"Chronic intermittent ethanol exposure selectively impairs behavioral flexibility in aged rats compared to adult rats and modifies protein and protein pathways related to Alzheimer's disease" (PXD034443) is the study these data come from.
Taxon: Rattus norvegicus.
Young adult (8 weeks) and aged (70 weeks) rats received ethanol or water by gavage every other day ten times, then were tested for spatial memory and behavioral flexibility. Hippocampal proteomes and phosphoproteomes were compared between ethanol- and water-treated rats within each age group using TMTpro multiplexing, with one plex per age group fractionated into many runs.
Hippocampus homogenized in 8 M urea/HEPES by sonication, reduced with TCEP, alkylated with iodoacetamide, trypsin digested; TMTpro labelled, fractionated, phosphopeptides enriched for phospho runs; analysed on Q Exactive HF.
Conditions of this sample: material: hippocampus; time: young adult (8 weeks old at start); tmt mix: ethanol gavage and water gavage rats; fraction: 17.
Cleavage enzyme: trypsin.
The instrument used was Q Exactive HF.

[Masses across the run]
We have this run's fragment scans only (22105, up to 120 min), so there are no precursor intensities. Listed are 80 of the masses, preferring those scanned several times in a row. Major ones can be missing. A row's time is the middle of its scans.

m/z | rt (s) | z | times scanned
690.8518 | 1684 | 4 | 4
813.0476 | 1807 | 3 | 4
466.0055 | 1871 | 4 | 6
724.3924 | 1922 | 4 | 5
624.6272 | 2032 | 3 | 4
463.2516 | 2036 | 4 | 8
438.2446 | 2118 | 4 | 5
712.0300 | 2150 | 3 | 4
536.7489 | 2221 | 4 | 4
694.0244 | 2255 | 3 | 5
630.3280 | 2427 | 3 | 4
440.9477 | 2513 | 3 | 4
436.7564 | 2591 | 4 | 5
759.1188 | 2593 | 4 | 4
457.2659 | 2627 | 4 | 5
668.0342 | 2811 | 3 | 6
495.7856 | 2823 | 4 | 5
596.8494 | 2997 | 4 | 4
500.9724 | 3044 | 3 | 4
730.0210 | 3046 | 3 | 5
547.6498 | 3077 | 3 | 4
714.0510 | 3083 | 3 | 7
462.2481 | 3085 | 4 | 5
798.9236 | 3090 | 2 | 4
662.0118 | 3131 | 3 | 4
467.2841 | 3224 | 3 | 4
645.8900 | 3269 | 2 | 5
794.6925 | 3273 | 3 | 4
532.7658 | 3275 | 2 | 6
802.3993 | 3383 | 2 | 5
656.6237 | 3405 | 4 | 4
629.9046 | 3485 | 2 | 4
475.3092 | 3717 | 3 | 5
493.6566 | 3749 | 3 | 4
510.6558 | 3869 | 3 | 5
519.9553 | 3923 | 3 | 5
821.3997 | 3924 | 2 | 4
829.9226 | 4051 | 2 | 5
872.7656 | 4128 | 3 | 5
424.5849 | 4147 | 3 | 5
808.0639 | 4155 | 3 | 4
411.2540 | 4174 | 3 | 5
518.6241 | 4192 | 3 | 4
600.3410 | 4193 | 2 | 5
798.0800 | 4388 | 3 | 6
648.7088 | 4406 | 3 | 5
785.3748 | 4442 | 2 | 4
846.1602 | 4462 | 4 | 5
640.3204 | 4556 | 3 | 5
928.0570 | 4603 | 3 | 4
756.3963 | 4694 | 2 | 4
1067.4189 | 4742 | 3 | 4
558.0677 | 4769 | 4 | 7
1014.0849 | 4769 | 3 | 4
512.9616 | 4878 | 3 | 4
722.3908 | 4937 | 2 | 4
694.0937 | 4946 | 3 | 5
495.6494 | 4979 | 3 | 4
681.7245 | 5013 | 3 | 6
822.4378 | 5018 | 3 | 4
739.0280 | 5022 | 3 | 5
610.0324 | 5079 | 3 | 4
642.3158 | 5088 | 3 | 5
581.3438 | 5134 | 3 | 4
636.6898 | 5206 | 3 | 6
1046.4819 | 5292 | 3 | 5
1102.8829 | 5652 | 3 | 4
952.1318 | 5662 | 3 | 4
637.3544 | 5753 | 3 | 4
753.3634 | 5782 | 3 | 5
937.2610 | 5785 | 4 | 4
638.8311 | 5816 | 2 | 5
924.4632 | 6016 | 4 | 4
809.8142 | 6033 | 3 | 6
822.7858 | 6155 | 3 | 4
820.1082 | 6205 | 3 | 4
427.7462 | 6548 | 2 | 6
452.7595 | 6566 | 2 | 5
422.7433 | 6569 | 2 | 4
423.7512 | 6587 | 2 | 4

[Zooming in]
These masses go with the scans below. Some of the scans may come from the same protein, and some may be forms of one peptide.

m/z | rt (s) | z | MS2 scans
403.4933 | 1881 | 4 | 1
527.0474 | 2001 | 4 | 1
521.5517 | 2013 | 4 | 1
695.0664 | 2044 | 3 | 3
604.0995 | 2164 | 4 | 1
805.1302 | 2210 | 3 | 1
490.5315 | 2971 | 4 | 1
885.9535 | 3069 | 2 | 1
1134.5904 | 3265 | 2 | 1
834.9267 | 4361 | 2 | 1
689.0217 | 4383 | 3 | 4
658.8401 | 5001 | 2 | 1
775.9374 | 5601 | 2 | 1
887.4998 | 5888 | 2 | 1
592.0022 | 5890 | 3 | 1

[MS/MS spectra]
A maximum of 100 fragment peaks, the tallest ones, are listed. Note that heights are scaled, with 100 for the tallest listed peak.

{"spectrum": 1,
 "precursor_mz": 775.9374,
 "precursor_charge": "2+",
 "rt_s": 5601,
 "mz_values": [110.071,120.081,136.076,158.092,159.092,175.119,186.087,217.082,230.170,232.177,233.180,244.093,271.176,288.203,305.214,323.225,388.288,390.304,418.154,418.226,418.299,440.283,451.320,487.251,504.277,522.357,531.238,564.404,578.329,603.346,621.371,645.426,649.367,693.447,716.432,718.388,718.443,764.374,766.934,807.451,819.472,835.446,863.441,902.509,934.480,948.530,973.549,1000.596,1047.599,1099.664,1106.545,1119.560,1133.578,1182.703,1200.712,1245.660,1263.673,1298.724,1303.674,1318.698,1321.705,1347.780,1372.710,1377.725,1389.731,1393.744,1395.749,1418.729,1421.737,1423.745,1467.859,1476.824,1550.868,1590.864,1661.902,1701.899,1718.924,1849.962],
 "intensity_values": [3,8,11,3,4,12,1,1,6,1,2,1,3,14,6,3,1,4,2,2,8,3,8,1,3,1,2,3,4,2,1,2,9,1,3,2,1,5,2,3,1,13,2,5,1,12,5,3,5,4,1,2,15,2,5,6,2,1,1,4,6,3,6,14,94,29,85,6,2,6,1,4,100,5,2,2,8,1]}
Identified fragments:
175.119: y1
288.203: y2
504.277: y4
603.346: y5
716.432: y6
902.509: y7
973.549: y8
1133.578: y9
418.299: b1
578.329: b2
649.367: b3
835.446: b4
948.530: b5
1047.599: b6
1263.673: b8
158.092: y1-NH3
271.176: y2-NH3
487.251: y4-NH3
1245.660: b8-H2O
390.304: a1
621.371: a3
807.451: a4
766.934: p-H2O(2+)
1550.868: p
418.154: int C[+57.0215]AW
531.238: int C[+57.0215]AWL
159.092: W immonium
305.214: cleaved tag
Candidates, best first:
* [+304.2071]-LC[+57.0215]AWLVSELR (firm)

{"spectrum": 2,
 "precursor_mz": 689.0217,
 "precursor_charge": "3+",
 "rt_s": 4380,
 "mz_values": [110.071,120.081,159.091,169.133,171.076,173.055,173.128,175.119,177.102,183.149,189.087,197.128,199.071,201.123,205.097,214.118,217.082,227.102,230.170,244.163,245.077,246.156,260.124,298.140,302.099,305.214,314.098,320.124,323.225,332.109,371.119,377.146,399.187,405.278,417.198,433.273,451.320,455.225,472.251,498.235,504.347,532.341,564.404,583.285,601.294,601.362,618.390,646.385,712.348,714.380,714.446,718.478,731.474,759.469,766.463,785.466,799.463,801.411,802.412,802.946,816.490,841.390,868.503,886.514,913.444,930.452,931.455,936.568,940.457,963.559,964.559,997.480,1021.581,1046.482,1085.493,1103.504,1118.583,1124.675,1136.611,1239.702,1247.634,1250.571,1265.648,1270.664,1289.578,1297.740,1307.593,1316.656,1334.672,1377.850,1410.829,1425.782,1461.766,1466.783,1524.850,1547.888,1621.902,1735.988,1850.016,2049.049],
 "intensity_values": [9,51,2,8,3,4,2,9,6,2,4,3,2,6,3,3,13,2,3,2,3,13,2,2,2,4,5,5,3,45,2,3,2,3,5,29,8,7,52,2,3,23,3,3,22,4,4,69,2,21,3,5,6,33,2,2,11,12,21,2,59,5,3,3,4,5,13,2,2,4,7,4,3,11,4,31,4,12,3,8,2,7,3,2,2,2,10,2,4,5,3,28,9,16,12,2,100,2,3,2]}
Identified fragments:
175.119: y1
246.156: y2
472.251: y4
601.294: y5
714.380: y6
801.411: y7
930.452: y8
433.273: b1
532.341: b2
646.385: b3
759.469: b4
816.490: b5
963.559: b6
455.225: y4-NH3
583.285: y5-H2O
799.463: b5-NH3
1118.583: b8-NH3
1247.634: b9-NH3
405.278: a1
504.347: a2
618.390: a3
731.474: a4
173.055: int GD
173.128: int SL-CO
177.102: int GF-CO
189.087: int ES-CO
199.071: int ES-H2O
201.123: int SL
205.097: int GF
214.118: int VN
217.082: int ES
227.102: int EP
245.077: int DE
298.140: int PEA
302.099: int GDE
314.098: int DES-H2O
320.124: int FGD
332.109: int DES
377.146: int GFGD
120.081: F immonium
305.214: cleaved tag
Candidates, best first:
* [+304.2071]-QVNLGFGDESLEPEAR (firm)

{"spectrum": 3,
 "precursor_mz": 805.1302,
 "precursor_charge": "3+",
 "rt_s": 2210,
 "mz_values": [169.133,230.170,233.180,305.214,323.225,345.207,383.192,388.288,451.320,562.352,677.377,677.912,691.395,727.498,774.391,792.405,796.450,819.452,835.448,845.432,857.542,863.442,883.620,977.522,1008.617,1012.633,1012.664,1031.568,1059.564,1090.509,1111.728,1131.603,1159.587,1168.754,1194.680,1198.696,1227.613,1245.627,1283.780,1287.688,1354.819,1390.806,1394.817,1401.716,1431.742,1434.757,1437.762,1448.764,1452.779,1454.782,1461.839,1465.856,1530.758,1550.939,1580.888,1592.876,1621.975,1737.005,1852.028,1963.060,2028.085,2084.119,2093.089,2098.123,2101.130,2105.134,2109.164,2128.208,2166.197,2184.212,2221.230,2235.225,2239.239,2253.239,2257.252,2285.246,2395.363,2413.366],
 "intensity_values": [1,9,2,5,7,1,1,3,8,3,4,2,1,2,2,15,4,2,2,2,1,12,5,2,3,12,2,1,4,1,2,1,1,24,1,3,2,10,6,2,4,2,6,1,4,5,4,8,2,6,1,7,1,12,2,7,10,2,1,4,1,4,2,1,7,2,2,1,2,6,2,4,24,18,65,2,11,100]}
Identified fragments:
451.320: y1
883.620: y2
1012.664: y3
1111.728: y4
1168.754: y5
1283.780: y6
1354.819: y7
677.912: y7(2+)
1550.939: y9
1621.975: y10
1737.005: y11
1852.028: y12
562.352: b2
677.377: b3
792.405: b4
863.442: b5
1059.564: b7
1245.627: b9
1401.716: b11
1530.758: b12
1963.060: b13
774.391: b4-H2O
845.432: b5-H2O
1227.613: b9-H2O
835.448: a5
1031.568: a7
2413.366: p
383.192: int DAPV
305.214: cleaved tag
Candidates, best first:
* EK[+304.2071]DDAPVADGVEK[+304.2071]K[+304.2071] (firm)

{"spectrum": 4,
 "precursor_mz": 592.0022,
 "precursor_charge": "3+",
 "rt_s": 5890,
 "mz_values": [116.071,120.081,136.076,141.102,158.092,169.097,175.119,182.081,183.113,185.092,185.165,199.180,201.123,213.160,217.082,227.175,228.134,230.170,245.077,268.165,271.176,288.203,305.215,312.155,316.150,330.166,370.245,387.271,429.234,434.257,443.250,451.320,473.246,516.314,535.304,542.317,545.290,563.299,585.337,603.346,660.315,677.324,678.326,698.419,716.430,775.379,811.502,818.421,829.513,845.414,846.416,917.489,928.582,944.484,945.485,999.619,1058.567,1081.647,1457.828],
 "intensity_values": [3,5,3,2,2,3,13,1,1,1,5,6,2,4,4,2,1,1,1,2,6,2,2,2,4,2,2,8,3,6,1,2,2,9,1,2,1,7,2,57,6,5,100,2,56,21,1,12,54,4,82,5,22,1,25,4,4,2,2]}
Identified fragments:
175.119: y1
288.203: y2
387.271: y3
516.314: y4
603.346: y5
716.430: y6
829.513: y7
928.582: y8
999.619: y9
434.257: b1
563.299: b2
678.326: b3
775.379: b4
846.416: b5
945.485: b6
1058.567: b7
158.092: y1-NH3
271.176: y2-NH3
370.245: y3-NH3
585.337: y5-H2O
698.419: y6-H2O
811.502: y7-H2O
545.290: b2-H2O
660.315: b3-H2O
535.304: a2
818.421: a5
917.489: a6
141.102: int PA-CO
169.097: int PA
183.113: int IS-H2O
185.165: int VL-CO
199.180: int LI-CO
201.123: int IS
213.160: int VL
217.082: int SE
227.175: int LI
245.077: int ED
268.165: int PAV
312.155: int ISE-H2O
316.150: int SEV
330.166: int ISE
429.234: int ISEV
443.250: int LISE
305.215: cleaved tag
Candidates, best first:
* [+304.2071]-EEDPAVLISEVLR (firm)

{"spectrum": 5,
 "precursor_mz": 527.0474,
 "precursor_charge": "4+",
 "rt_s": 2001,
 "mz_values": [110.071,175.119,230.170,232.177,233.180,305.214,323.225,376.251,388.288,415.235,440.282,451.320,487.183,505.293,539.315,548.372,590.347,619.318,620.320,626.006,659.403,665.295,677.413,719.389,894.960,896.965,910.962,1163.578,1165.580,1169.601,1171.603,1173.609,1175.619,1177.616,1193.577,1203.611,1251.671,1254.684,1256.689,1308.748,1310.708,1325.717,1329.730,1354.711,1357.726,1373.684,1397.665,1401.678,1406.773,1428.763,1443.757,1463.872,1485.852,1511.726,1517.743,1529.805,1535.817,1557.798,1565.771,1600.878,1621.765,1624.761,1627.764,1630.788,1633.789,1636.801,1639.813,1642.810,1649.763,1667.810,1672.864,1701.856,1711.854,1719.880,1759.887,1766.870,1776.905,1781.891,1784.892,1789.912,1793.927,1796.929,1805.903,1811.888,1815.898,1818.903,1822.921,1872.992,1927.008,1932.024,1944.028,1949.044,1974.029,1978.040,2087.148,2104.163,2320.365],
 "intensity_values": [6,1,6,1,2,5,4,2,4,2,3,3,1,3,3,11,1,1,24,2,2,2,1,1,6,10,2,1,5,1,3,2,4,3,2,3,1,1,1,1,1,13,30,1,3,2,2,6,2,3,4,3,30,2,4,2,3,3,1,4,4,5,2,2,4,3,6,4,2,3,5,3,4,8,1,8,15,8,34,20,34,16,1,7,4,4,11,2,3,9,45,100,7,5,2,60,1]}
Identified fragments:
451.320: y1
548.372: y2
677.413: y3
1463.872: y8
1600.878: y9
376.251: b1
505.293: b2
1428.763: b8
1557.798: b9
659.403: y3-H2O
1529.805: a9
305.214: cleaved tag
Candidates, best first:
* [+304.2071]-AEDGPAK[+304.2071]EEPK[+304.2071] plus a sodium ion in place of a proton (+21.982 Da), site not determined (tentative)

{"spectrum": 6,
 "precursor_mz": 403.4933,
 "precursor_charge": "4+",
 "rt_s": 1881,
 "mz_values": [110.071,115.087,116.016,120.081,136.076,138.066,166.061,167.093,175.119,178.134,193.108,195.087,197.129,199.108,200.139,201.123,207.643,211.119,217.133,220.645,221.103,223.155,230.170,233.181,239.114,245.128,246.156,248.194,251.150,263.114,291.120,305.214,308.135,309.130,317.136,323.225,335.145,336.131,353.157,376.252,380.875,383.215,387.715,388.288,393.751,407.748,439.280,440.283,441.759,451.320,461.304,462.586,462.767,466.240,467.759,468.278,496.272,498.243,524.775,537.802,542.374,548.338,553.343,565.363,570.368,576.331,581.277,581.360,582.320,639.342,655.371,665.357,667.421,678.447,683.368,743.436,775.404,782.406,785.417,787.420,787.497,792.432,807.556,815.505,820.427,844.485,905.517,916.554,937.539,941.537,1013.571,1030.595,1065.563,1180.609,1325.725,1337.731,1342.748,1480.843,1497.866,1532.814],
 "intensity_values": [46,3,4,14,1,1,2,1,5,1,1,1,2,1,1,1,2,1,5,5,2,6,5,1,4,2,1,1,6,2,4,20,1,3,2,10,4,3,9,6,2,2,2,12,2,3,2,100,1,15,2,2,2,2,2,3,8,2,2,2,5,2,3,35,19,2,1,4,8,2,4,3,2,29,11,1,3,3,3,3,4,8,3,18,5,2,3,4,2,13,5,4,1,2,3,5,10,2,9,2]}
Identified fragments:
451.320: y1
565.363: y2
678.447: y3
815.505: y4
916.554: y5
1030.595: y6
581.360: b2
548.338: y2-NH3
1013.571: y6-NH3
335.145: int NTH-H2O
353.157: int NTH
466.240: int NTHL
110.071: H immonium
136.076: Y immonium
305.214: cleaved tag
Candidates, best first:
* [+304.2071]-LYNTHLNK[+304.2071] (firm)

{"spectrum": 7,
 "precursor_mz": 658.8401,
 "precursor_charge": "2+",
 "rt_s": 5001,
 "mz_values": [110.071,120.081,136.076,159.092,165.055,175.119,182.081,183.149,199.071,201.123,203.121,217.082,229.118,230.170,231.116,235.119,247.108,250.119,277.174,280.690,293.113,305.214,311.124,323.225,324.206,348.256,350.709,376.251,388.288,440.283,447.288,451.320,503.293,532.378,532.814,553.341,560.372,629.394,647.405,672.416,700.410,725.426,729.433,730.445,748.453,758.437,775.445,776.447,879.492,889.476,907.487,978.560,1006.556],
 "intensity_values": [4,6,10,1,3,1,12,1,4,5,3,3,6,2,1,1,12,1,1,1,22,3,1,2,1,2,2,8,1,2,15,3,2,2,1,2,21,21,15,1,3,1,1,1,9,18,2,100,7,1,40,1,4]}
Identified fragments:
182.081: y1
311.124: y2
376.251: b1
447.288: b2
560.372: b3
647.405: b4
776.447: b5
907.487: b6
1006.556: b7
293.113: y2-H2O
629.394: b4-H2O
758.437: b5-H2O
889.476: b6-H2O
348.256: a1
532.378: a3
748.453: a5
879.492: a6
978.560: a7
199.071: int SE-H2O
201.123: int LS
203.121: int MV-CO
217.082: int SE
229.118: int VE
231.116: int MV
136.076: Y immonium
305.214: cleaved tag
Candidates, best first:
* [+304.2071]-AALSEMVEY (firm)

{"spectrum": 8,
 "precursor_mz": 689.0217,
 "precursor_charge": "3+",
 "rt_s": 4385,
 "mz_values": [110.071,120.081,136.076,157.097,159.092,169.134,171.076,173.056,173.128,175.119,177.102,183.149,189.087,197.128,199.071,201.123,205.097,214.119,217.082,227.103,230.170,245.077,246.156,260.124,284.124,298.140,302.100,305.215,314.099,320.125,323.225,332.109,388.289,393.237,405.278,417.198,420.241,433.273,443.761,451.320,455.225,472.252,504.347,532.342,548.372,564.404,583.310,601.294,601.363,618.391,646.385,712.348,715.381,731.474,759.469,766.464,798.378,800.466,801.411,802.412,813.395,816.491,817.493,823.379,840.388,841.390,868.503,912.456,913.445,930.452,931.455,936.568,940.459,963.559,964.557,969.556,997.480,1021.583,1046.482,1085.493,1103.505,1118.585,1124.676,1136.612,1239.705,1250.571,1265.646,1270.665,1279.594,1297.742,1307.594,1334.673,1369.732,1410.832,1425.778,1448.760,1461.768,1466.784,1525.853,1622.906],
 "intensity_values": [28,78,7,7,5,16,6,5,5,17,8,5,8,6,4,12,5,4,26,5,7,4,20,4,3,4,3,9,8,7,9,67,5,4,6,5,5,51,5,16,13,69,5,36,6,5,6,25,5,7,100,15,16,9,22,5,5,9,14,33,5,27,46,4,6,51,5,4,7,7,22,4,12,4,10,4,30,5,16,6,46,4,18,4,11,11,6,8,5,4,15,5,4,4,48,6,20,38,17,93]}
Same precursor as scan 2 and at about the same time. Shared peaks include scan 2's b5, b6, y1, y2, y4, y5, y7 and y8.
Identified fragments:
175.119: y1
246.156: y2
472.252: y4
601.294: y5
801.411: y7
930.452: y8
433.273: b1
532.342: b2
646.385: b3
759.469: b4
816.491: b5
963.559: b6
455.225: y4-NH3
1118.585: b8-NH3
405.278: a1
504.347: a2
618.391: a3
731.474: a4
298.140: int PEA
302.100: int GDE
314.099: int DES-H2O
320.125: int FGD
332.109: int DES
120.081: F immonium
305.215: cleaved tag
Candidates, best first:
* [+304.2071]-QVNLGFGDESLEPEAR (firm)

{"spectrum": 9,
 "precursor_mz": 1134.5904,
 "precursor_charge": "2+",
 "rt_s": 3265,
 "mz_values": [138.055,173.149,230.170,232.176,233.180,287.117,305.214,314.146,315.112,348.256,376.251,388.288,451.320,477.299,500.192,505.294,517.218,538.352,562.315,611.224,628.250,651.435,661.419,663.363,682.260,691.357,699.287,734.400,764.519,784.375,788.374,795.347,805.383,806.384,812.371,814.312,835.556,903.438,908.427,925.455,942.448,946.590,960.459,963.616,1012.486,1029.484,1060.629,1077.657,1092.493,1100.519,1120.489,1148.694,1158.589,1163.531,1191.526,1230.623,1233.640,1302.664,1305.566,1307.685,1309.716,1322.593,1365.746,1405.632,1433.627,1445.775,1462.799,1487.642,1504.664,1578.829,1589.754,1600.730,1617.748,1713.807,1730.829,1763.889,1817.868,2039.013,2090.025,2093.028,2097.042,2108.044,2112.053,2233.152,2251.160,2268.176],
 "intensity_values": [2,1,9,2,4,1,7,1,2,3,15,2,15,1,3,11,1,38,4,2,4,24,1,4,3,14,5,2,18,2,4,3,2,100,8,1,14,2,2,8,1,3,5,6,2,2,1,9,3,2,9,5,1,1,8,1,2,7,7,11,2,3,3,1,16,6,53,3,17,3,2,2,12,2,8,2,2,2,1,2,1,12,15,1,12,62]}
Identified fragments:
451.320: y1
538.352: y2
651.435: y3
764.519: y4
835.556: y5
963.616: y6
1077.657: y7
1148.694: y8
1365.746: y10
1462.799: y11
1763.889: y14
376.251: b1
505.294: b2
562.315: b3
691.357: b4
806.384: b5
903.438: b6
960.459: b7
1120.489: b8
1191.526: b9
1305.566: b10
1433.627: b11
1504.664: b12
1617.748: b13
1730.829: b14
1817.868: b15
946.590: y6-NH3
1060.629: y7-NH3
1445.775: y11-NH3
788.374: b5-H2O
942.448: b7-H2O
1487.642: b12-NH3
1600.730: b13-NH3
1713.807: b14-NH3
348.256: a1
477.299: a2
663.363: a4
1092.493: a8
1163.531: a9
1405.632: a11
1589.754: a13
2268.176: p
314.146: int ANQ
315.112: int PGC[+57.0215]
500.192: int PGC[+57.0215]AN
628.250: int PGC[+57.0215]ANQ
305.214: cleaved tag
Candidates, best first:
* [+304.2071]-AEGEDPGC[+57.0215]ANQALISK[+304.2071] (firm)

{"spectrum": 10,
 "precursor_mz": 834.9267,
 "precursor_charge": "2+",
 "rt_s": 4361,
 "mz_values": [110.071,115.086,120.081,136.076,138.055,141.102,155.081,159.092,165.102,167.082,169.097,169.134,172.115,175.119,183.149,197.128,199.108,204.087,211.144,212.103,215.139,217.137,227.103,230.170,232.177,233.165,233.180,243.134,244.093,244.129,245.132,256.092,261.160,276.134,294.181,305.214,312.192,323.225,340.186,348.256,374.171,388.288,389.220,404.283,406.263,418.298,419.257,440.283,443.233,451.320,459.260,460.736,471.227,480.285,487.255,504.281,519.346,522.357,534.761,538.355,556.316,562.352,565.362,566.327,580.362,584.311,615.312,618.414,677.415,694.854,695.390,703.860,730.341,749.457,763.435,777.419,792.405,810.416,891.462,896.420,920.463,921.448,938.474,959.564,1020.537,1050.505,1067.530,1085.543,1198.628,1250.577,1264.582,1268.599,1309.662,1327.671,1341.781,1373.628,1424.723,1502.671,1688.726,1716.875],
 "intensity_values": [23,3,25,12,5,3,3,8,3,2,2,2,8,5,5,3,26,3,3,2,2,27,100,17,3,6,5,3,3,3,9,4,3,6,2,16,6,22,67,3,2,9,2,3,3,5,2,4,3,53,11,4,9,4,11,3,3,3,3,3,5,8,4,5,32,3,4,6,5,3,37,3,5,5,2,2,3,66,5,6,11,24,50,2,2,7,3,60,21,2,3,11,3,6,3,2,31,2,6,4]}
Identified fragments:
451.320: y1
580.362: y2
695.390: y3
810.416: y4
938.474: y5
1085.543: y6
1198.628: y7
1327.671: y8
1424.723: y9
245.132: b2
471.227: b4
584.311: b5
562.352: y2-H2O
792.405: y4-H2O
920.463: y5-H2O
921.448: y5-NH3
460.736: y5-H2O(2+)
1067.530: y6-H2O
534.761: y6-NH3(2+)
1309.662: y8-H2O
703.860: y9-H2O(2+)
217.137: a2
443.233: a4
556.316: a5
183.149: int LP-CO
199.108: int PE-CO
211.144: int LP
215.139: int EL-CO
227.103: int PE
233.165: int LF-CO
243.134: int EL
244.093: int QD
261.160: int LF
276.134: int FQ
340.186: int LPE
389.220: int LFQ
487.255: int PELF
615.312: int PELFQ
730.341: int PELFQD
120.081: F immonium
305.214: cleaved tag
Candidates, best first:
* MLPELFQDDEK[+304.2071] (firm)

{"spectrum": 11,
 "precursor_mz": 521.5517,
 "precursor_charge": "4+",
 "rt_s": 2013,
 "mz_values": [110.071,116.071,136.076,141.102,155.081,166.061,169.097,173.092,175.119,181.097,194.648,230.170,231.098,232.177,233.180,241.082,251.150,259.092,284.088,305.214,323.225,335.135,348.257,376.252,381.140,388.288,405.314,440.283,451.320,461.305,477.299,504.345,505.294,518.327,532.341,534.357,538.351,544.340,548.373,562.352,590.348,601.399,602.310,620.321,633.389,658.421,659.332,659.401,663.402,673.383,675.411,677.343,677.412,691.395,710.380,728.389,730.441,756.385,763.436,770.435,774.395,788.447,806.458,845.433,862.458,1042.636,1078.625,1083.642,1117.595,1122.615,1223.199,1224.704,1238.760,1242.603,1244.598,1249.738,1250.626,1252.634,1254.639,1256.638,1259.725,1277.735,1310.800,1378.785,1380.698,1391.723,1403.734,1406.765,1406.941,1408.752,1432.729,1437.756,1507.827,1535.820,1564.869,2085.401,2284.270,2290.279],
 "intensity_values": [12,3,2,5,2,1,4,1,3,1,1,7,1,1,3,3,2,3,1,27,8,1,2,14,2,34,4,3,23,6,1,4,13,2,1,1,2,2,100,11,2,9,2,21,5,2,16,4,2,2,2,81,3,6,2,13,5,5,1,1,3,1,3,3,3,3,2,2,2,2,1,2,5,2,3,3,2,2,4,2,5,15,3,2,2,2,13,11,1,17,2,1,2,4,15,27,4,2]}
Identified fragments:
451.320: y1
548.373: y2
677.412: y3
806.458: y4
1238.760: y5
376.252: b1
505.294: b2
620.321: b3
677.343: b4
774.395: b5
845.433: b6
1277.735: b7
1406.765: b8
1535.820: b9
659.401: y3-H2O
788.447: y4-H2O
602.310: b3-H2O
659.332: b4-H2O
756.385: b5-H2O
1259.725: b7-H2O
348.257: a1
477.299: a2
1249.738: a7
1378.785: a8
1507.827: a9
141.102: int PA-CO
155.081: int GP
169.097: int PA
231.098: int EE-CO
241.082: int EE-H2O
259.092: int EE
504.345: int AK[+304.2071]
534.357: int K[+304.2071]E-CO
544.340: int K[+304.2071]E-H2O
562.352: int K[+304.2071]E
601.399: int PAK[+304.2071]
633.389: int AK[+304.2071]E
658.421: int GPAK[+304.2071]
673.383: int K[+304.2071]EE-H2O
691.395: int K[+304.2071]EE
730.441: int PAK[+304.2071]E
305.214: cleaved tag
Candidates, best first:
* [+304.2071]-AEDGPAK[+304.2071]EEPK[+304.2071] (firm)

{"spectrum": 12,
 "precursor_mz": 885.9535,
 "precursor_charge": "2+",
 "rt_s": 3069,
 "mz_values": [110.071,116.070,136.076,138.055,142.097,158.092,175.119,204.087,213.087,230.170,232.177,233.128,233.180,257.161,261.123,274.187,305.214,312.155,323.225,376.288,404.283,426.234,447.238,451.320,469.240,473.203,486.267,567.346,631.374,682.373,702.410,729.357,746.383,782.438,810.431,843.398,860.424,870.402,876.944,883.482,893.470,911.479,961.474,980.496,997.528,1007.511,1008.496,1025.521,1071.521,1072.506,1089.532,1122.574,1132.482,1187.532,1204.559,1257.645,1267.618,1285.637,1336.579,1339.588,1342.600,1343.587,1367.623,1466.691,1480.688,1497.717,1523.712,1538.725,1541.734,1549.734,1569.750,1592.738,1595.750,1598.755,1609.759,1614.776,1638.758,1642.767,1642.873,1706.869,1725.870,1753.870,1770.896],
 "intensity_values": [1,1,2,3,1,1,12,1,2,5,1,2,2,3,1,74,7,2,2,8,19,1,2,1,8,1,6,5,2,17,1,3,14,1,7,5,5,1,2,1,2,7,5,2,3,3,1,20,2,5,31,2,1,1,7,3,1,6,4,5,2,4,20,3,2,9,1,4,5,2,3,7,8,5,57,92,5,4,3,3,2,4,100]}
Identified fragments:
175.119: y1
274.187: y2
486.267: y4
746.383: y6
860.424: y7
961.474: y8
1089.532: y9
1204.559: y10
1367.623: y11
404.283: b1
567.346: b2
682.373: b3
810.431: b4
911.479: b5
1025.521: b6
1122.574: b7
1285.637: b8
1497.717: b10
158.092: y1-NH3
257.161: y2-NH3
469.240: y4-NH3
729.357: y6-NH3
843.398: y7-NH3
1071.521: y9-H2O
1072.506: y9-NH3
1187.532: y10-NH3
893.470: b5-H2O
1007.511: b6-H2O
1008.496: b6-NH3
1267.618: b8-H2O
1480.688: b10-NH3
376.288: a1
782.438: a4
883.482: a5
997.528: a6
1257.645: a8
876.944: p-H2O(2+)
1770.896: p
213.087: int PD
233.128: int PY-CO
261.123: int PY
312.155: int PDV
473.203: int PYPD
136.076: Y immonium
305.214: cleaved tag
Candidates, best first:
* [+304.2071]-VYDQTNPYPDVR (firm)

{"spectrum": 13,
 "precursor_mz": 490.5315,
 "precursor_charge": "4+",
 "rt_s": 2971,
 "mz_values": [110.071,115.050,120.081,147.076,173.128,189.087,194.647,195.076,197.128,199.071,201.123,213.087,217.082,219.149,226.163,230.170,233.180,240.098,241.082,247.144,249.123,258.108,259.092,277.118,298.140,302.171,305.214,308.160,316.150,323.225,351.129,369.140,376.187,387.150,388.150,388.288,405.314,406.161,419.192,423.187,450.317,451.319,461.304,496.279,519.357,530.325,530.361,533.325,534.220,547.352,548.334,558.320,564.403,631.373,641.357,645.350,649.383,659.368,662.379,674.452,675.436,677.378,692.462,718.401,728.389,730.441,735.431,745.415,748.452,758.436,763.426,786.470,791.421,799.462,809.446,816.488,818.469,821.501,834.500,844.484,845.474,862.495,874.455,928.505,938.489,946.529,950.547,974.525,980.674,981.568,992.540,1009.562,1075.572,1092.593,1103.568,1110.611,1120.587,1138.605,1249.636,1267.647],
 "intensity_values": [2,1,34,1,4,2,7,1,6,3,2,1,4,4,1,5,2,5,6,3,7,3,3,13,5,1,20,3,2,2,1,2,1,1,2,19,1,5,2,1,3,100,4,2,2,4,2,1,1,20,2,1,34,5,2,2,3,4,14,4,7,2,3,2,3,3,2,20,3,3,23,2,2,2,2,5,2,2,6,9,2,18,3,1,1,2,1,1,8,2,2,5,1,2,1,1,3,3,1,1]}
Identified fragments:
451.319: y1
226.163: y1(2+)
564.403: y2
692.462: y3
821.501: y4
950.547: y5
547.352: b2
662.379: b3
763.426: b4
862.495: b5
1009.562: b6
1138.605: b7
1267.647: b8
674.452: y3-H2O
675.436: y3-NH3
530.325: b2-NH3
645.350: b3-NH3
745.415: b4-H2O
844.484: b5-H2O
845.474: b5-NH3
992.540: b6-NH3
496.279: b6-H2O(2+)
1120.587: b7-H2O
1249.636: b8-H2O
519.357: a2
735.431: a4
834.500: a5
981.568: a6
1110.611: a7
173.128: int TV-CO
189.087: int DT-CO
199.071: int DT-H2O
201.123: int TV
217.082: int DT
219.149: int VF-CO
240.098: int EQ-H2O
241.082: int EE-H2O
247.144: int VF
249.123: int FE-CO
258.108: int EQ
259.092: int EE
277.118: int FE
298.140: int DTV-H2O
316.150: int DTV
369.140: int EEQ-H2O
376.187: int VFE
387.150: int EEQ
388.150: int FEE-H2O
406.161: int FEE
534.220: int FEEQ
548.334: int K[+304.2071]D
631.373: int K[+304.2071]DT-H2O
649.383: int K[+304.2071]DT
748.452: int K[+304.2071]DTV
120.081: F immonium
305.214: cleaved tag
Candidates, best first:
* NK[+304.2071]DTVFEEQIK[+304.2071] (firm)

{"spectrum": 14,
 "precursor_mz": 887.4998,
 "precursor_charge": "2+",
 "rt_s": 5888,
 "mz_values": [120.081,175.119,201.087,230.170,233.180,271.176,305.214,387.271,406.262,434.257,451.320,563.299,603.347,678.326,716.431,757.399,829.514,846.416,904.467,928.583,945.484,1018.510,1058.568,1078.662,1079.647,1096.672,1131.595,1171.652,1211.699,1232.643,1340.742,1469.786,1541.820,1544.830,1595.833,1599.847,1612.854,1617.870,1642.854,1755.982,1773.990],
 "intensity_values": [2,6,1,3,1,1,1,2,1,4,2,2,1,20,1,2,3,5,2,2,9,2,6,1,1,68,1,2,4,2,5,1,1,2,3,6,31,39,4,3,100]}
The same neutral mass as scan 4, in a different charge state and at about the same time. Recurring here: scan 4's b6, b7, y1, y3, y5, y6, y7 and y8.
Identified fragments:
175.119: y1
387.271: y3
603.347: y5
716.431: y6
829.514: y7
928.583: y8
1096.672: y10
1211.699: y11
1340.742: y12
434.257: b1
563.299: b2
678.326: b3
846.416: b5
945.484: b6
1058.568: b7
1171.652: b8
271.176: y2-NH3
1078.662: y10-H2O
1079.647: y10-NH3
406.262: a1
1773.990: p
305.214: cleaved tag
Candidates, best first:
* [+304.2071]-EEDPAVLISEVLR (firm)

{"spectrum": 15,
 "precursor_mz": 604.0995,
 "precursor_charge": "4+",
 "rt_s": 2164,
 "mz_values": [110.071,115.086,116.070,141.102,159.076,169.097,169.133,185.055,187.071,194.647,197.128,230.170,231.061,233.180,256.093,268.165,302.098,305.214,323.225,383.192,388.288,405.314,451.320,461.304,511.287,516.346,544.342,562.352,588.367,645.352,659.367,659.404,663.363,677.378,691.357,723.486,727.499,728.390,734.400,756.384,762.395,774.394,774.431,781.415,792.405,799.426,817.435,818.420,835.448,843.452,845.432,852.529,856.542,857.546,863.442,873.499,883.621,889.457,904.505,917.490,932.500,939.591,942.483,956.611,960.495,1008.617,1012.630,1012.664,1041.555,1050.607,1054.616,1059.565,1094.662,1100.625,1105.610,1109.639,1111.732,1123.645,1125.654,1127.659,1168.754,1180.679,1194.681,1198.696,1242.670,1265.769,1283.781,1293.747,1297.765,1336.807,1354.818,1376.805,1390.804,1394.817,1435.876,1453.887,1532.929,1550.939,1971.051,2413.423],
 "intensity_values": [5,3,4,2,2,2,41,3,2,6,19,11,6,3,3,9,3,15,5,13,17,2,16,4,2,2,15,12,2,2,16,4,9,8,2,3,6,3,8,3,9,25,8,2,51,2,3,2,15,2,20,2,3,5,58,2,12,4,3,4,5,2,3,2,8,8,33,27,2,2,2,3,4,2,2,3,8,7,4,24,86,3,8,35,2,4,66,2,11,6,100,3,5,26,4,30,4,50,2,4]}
Same neutral mass as scan 3, in a different charge state. The peaks in common include that scan's y1, y2, y3, y4, y5, y6, y7 and y9.
Identified fragments:
451.320: y1
883.621: y2
1012.664: y3
1111.732: y4
1168.754: y5
1283.781: y6
1354.818: y7
1453.887: y8
1550.939: y9
562.352: b2
677.378: b3
792.405: b4
863.442: b5
960.495: b6
1059.565: b7
1265.769: y6-H2O
1336.807: y7-H2O
1435.876: y8-H2O
1532.929: y9-H2O
544.342: b2-H2O
659.367: b3-H2O
774.394: b4-H2O
845.432: b5-H2O
942.483: b6-H2O
1041.555: b7-H2O
835.448: a5
932.500: a6
141.102: int AP-CO
159.076: int DA-CO
169.097: int AP
169.133: int PV-CO
187.071: int DA
197.128: int PV
231.061: int DD
268.165: int APV
302.098: int DDA
383.192: int DAPV
663.363: int K[+304.2071]DD
734.400: int K[+304.2071]DDA
305.214: cleaved tag
Candidates, best first:
* EK[+304.2071]DDAPVADGVEK[+304.2071]K[+304.2071] (firm)

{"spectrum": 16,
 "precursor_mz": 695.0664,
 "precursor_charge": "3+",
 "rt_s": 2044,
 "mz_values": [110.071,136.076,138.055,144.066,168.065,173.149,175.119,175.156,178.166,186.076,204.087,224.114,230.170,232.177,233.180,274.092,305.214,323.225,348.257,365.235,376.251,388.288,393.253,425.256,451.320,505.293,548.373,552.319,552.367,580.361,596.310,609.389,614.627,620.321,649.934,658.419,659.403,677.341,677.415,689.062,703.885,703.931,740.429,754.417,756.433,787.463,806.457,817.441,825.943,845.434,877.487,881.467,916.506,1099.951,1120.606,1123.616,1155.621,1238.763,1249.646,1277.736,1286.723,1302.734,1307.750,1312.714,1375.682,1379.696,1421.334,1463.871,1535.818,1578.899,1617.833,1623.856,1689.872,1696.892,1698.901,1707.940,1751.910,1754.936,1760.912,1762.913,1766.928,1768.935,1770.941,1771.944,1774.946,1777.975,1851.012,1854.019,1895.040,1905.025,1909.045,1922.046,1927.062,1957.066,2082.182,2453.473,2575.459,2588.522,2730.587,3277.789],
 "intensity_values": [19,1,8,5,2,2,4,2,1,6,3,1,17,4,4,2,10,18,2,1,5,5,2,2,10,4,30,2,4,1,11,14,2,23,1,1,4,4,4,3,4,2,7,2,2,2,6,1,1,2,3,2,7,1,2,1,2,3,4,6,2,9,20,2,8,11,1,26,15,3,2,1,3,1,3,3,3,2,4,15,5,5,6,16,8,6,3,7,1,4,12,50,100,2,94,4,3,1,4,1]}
Same neutral mass as scan 11, at another charge. Shared peaks include scan 11's b6, b7, b9, y1, y2, y3, y4 and y5.
Identified fragments:
451.320: y1
548.373: y2
677.415: y3
806.457: y4
1238.763: y5
703.931: y7(2+)
1463.871: y8
1578.899: y9
1707.940: y10
376.251: b1
505.293: b2
620.321: b3
677.341: b4
845.434: b6
1277.736: b7
703.885: b8(2+)
1535.818: b9
659.403: y3-H2O
348.257: a1
817.441: a6
689.062: p-H2O(3+)
658.419: int GPAK[+304.2071]
305.214: cleaved tag
Candidates, best first:
* [+304.2071]-AEDGPAK[+304.2071]EEPK[+304.2071] (firm)

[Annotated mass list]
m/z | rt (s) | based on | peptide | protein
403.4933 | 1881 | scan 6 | [+304.2071]-LYNTHLNK[+304.2071] | Myo5a
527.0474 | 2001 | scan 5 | [+304.2071]-AEDGPAK[+304.2071]EEPK[+304.2071] and a sodium ion in place of a proton (+21.982 Da), position not fixed by the fragments (only a guess) | Gap43, if the peptide is right
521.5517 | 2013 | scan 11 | [+304.2071]-AEDGPAK[+304.2071]EEPK[+304.2071] | Gap43
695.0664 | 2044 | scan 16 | [+304.2071]-AEDGPAK[+304.2071]EEPK[+304.2071] | Gap43
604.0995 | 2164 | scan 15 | EK[+304.2071]DDAPVADGVEK[+304.2071]K[+304.2071] | Gap43
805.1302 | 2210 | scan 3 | EK[+304.2071]DDAPVADGVEK[+304.2071]K[+304.2071] | Gap43
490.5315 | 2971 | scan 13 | NK[+304.2071]DTVFEEQIK[+304.2071] | Myo5a
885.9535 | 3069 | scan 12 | [+304.2071]-VYDQTNPYPDVR | Usp24
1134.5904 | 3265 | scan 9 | [+304.2071]-AEGEDPGC[+57.0215]ANQALISK[+304.2071] | Arhgap23
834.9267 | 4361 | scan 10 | MLPELFQDDEK[+304.2071] | Myo5a
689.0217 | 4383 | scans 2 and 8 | [+304.2071]-QVNLGFGDESLEPEAR | Arhgap23
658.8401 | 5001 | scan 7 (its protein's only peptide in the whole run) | [+304.2071]-AALSEMVEY | Ppp2r5c (rests on one peptide)
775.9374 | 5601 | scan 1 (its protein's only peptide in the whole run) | [+304.2071]-LC[+57.0215]AWLVSELR | Fam98a (rests on one peptide)
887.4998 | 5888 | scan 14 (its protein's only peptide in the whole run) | [+304.2071]-EEDPAVLISEVLR | Mtfr1l (rests on one peptide)
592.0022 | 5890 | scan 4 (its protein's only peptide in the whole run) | [+304.2071]-EEDPAVLISEVLR | Mtfr1l (rests on one peptide)

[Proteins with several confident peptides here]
- Scans 2, 8 and 9: 2 peptides of Rho GTPase activating protein 23 (Arhgap23, F1M2D4). These scans cover residues 537-552 and 836-851 of its 1505 residues.
- Scans 3, 11, 15 and 16: 2 peptides of Neuromodulin (Gap43, P07936). These scans cover residues 68-81 and 147-157 of its 226 residues. Scan 5 may belong here too.
- Scans 6, 10 and 13: 3 peptides of Unconventional myosin-Va (Myo5a, Q9QYF3). These scans cover residues 527-534, 568-578 and 587-597 of its 1828 residues.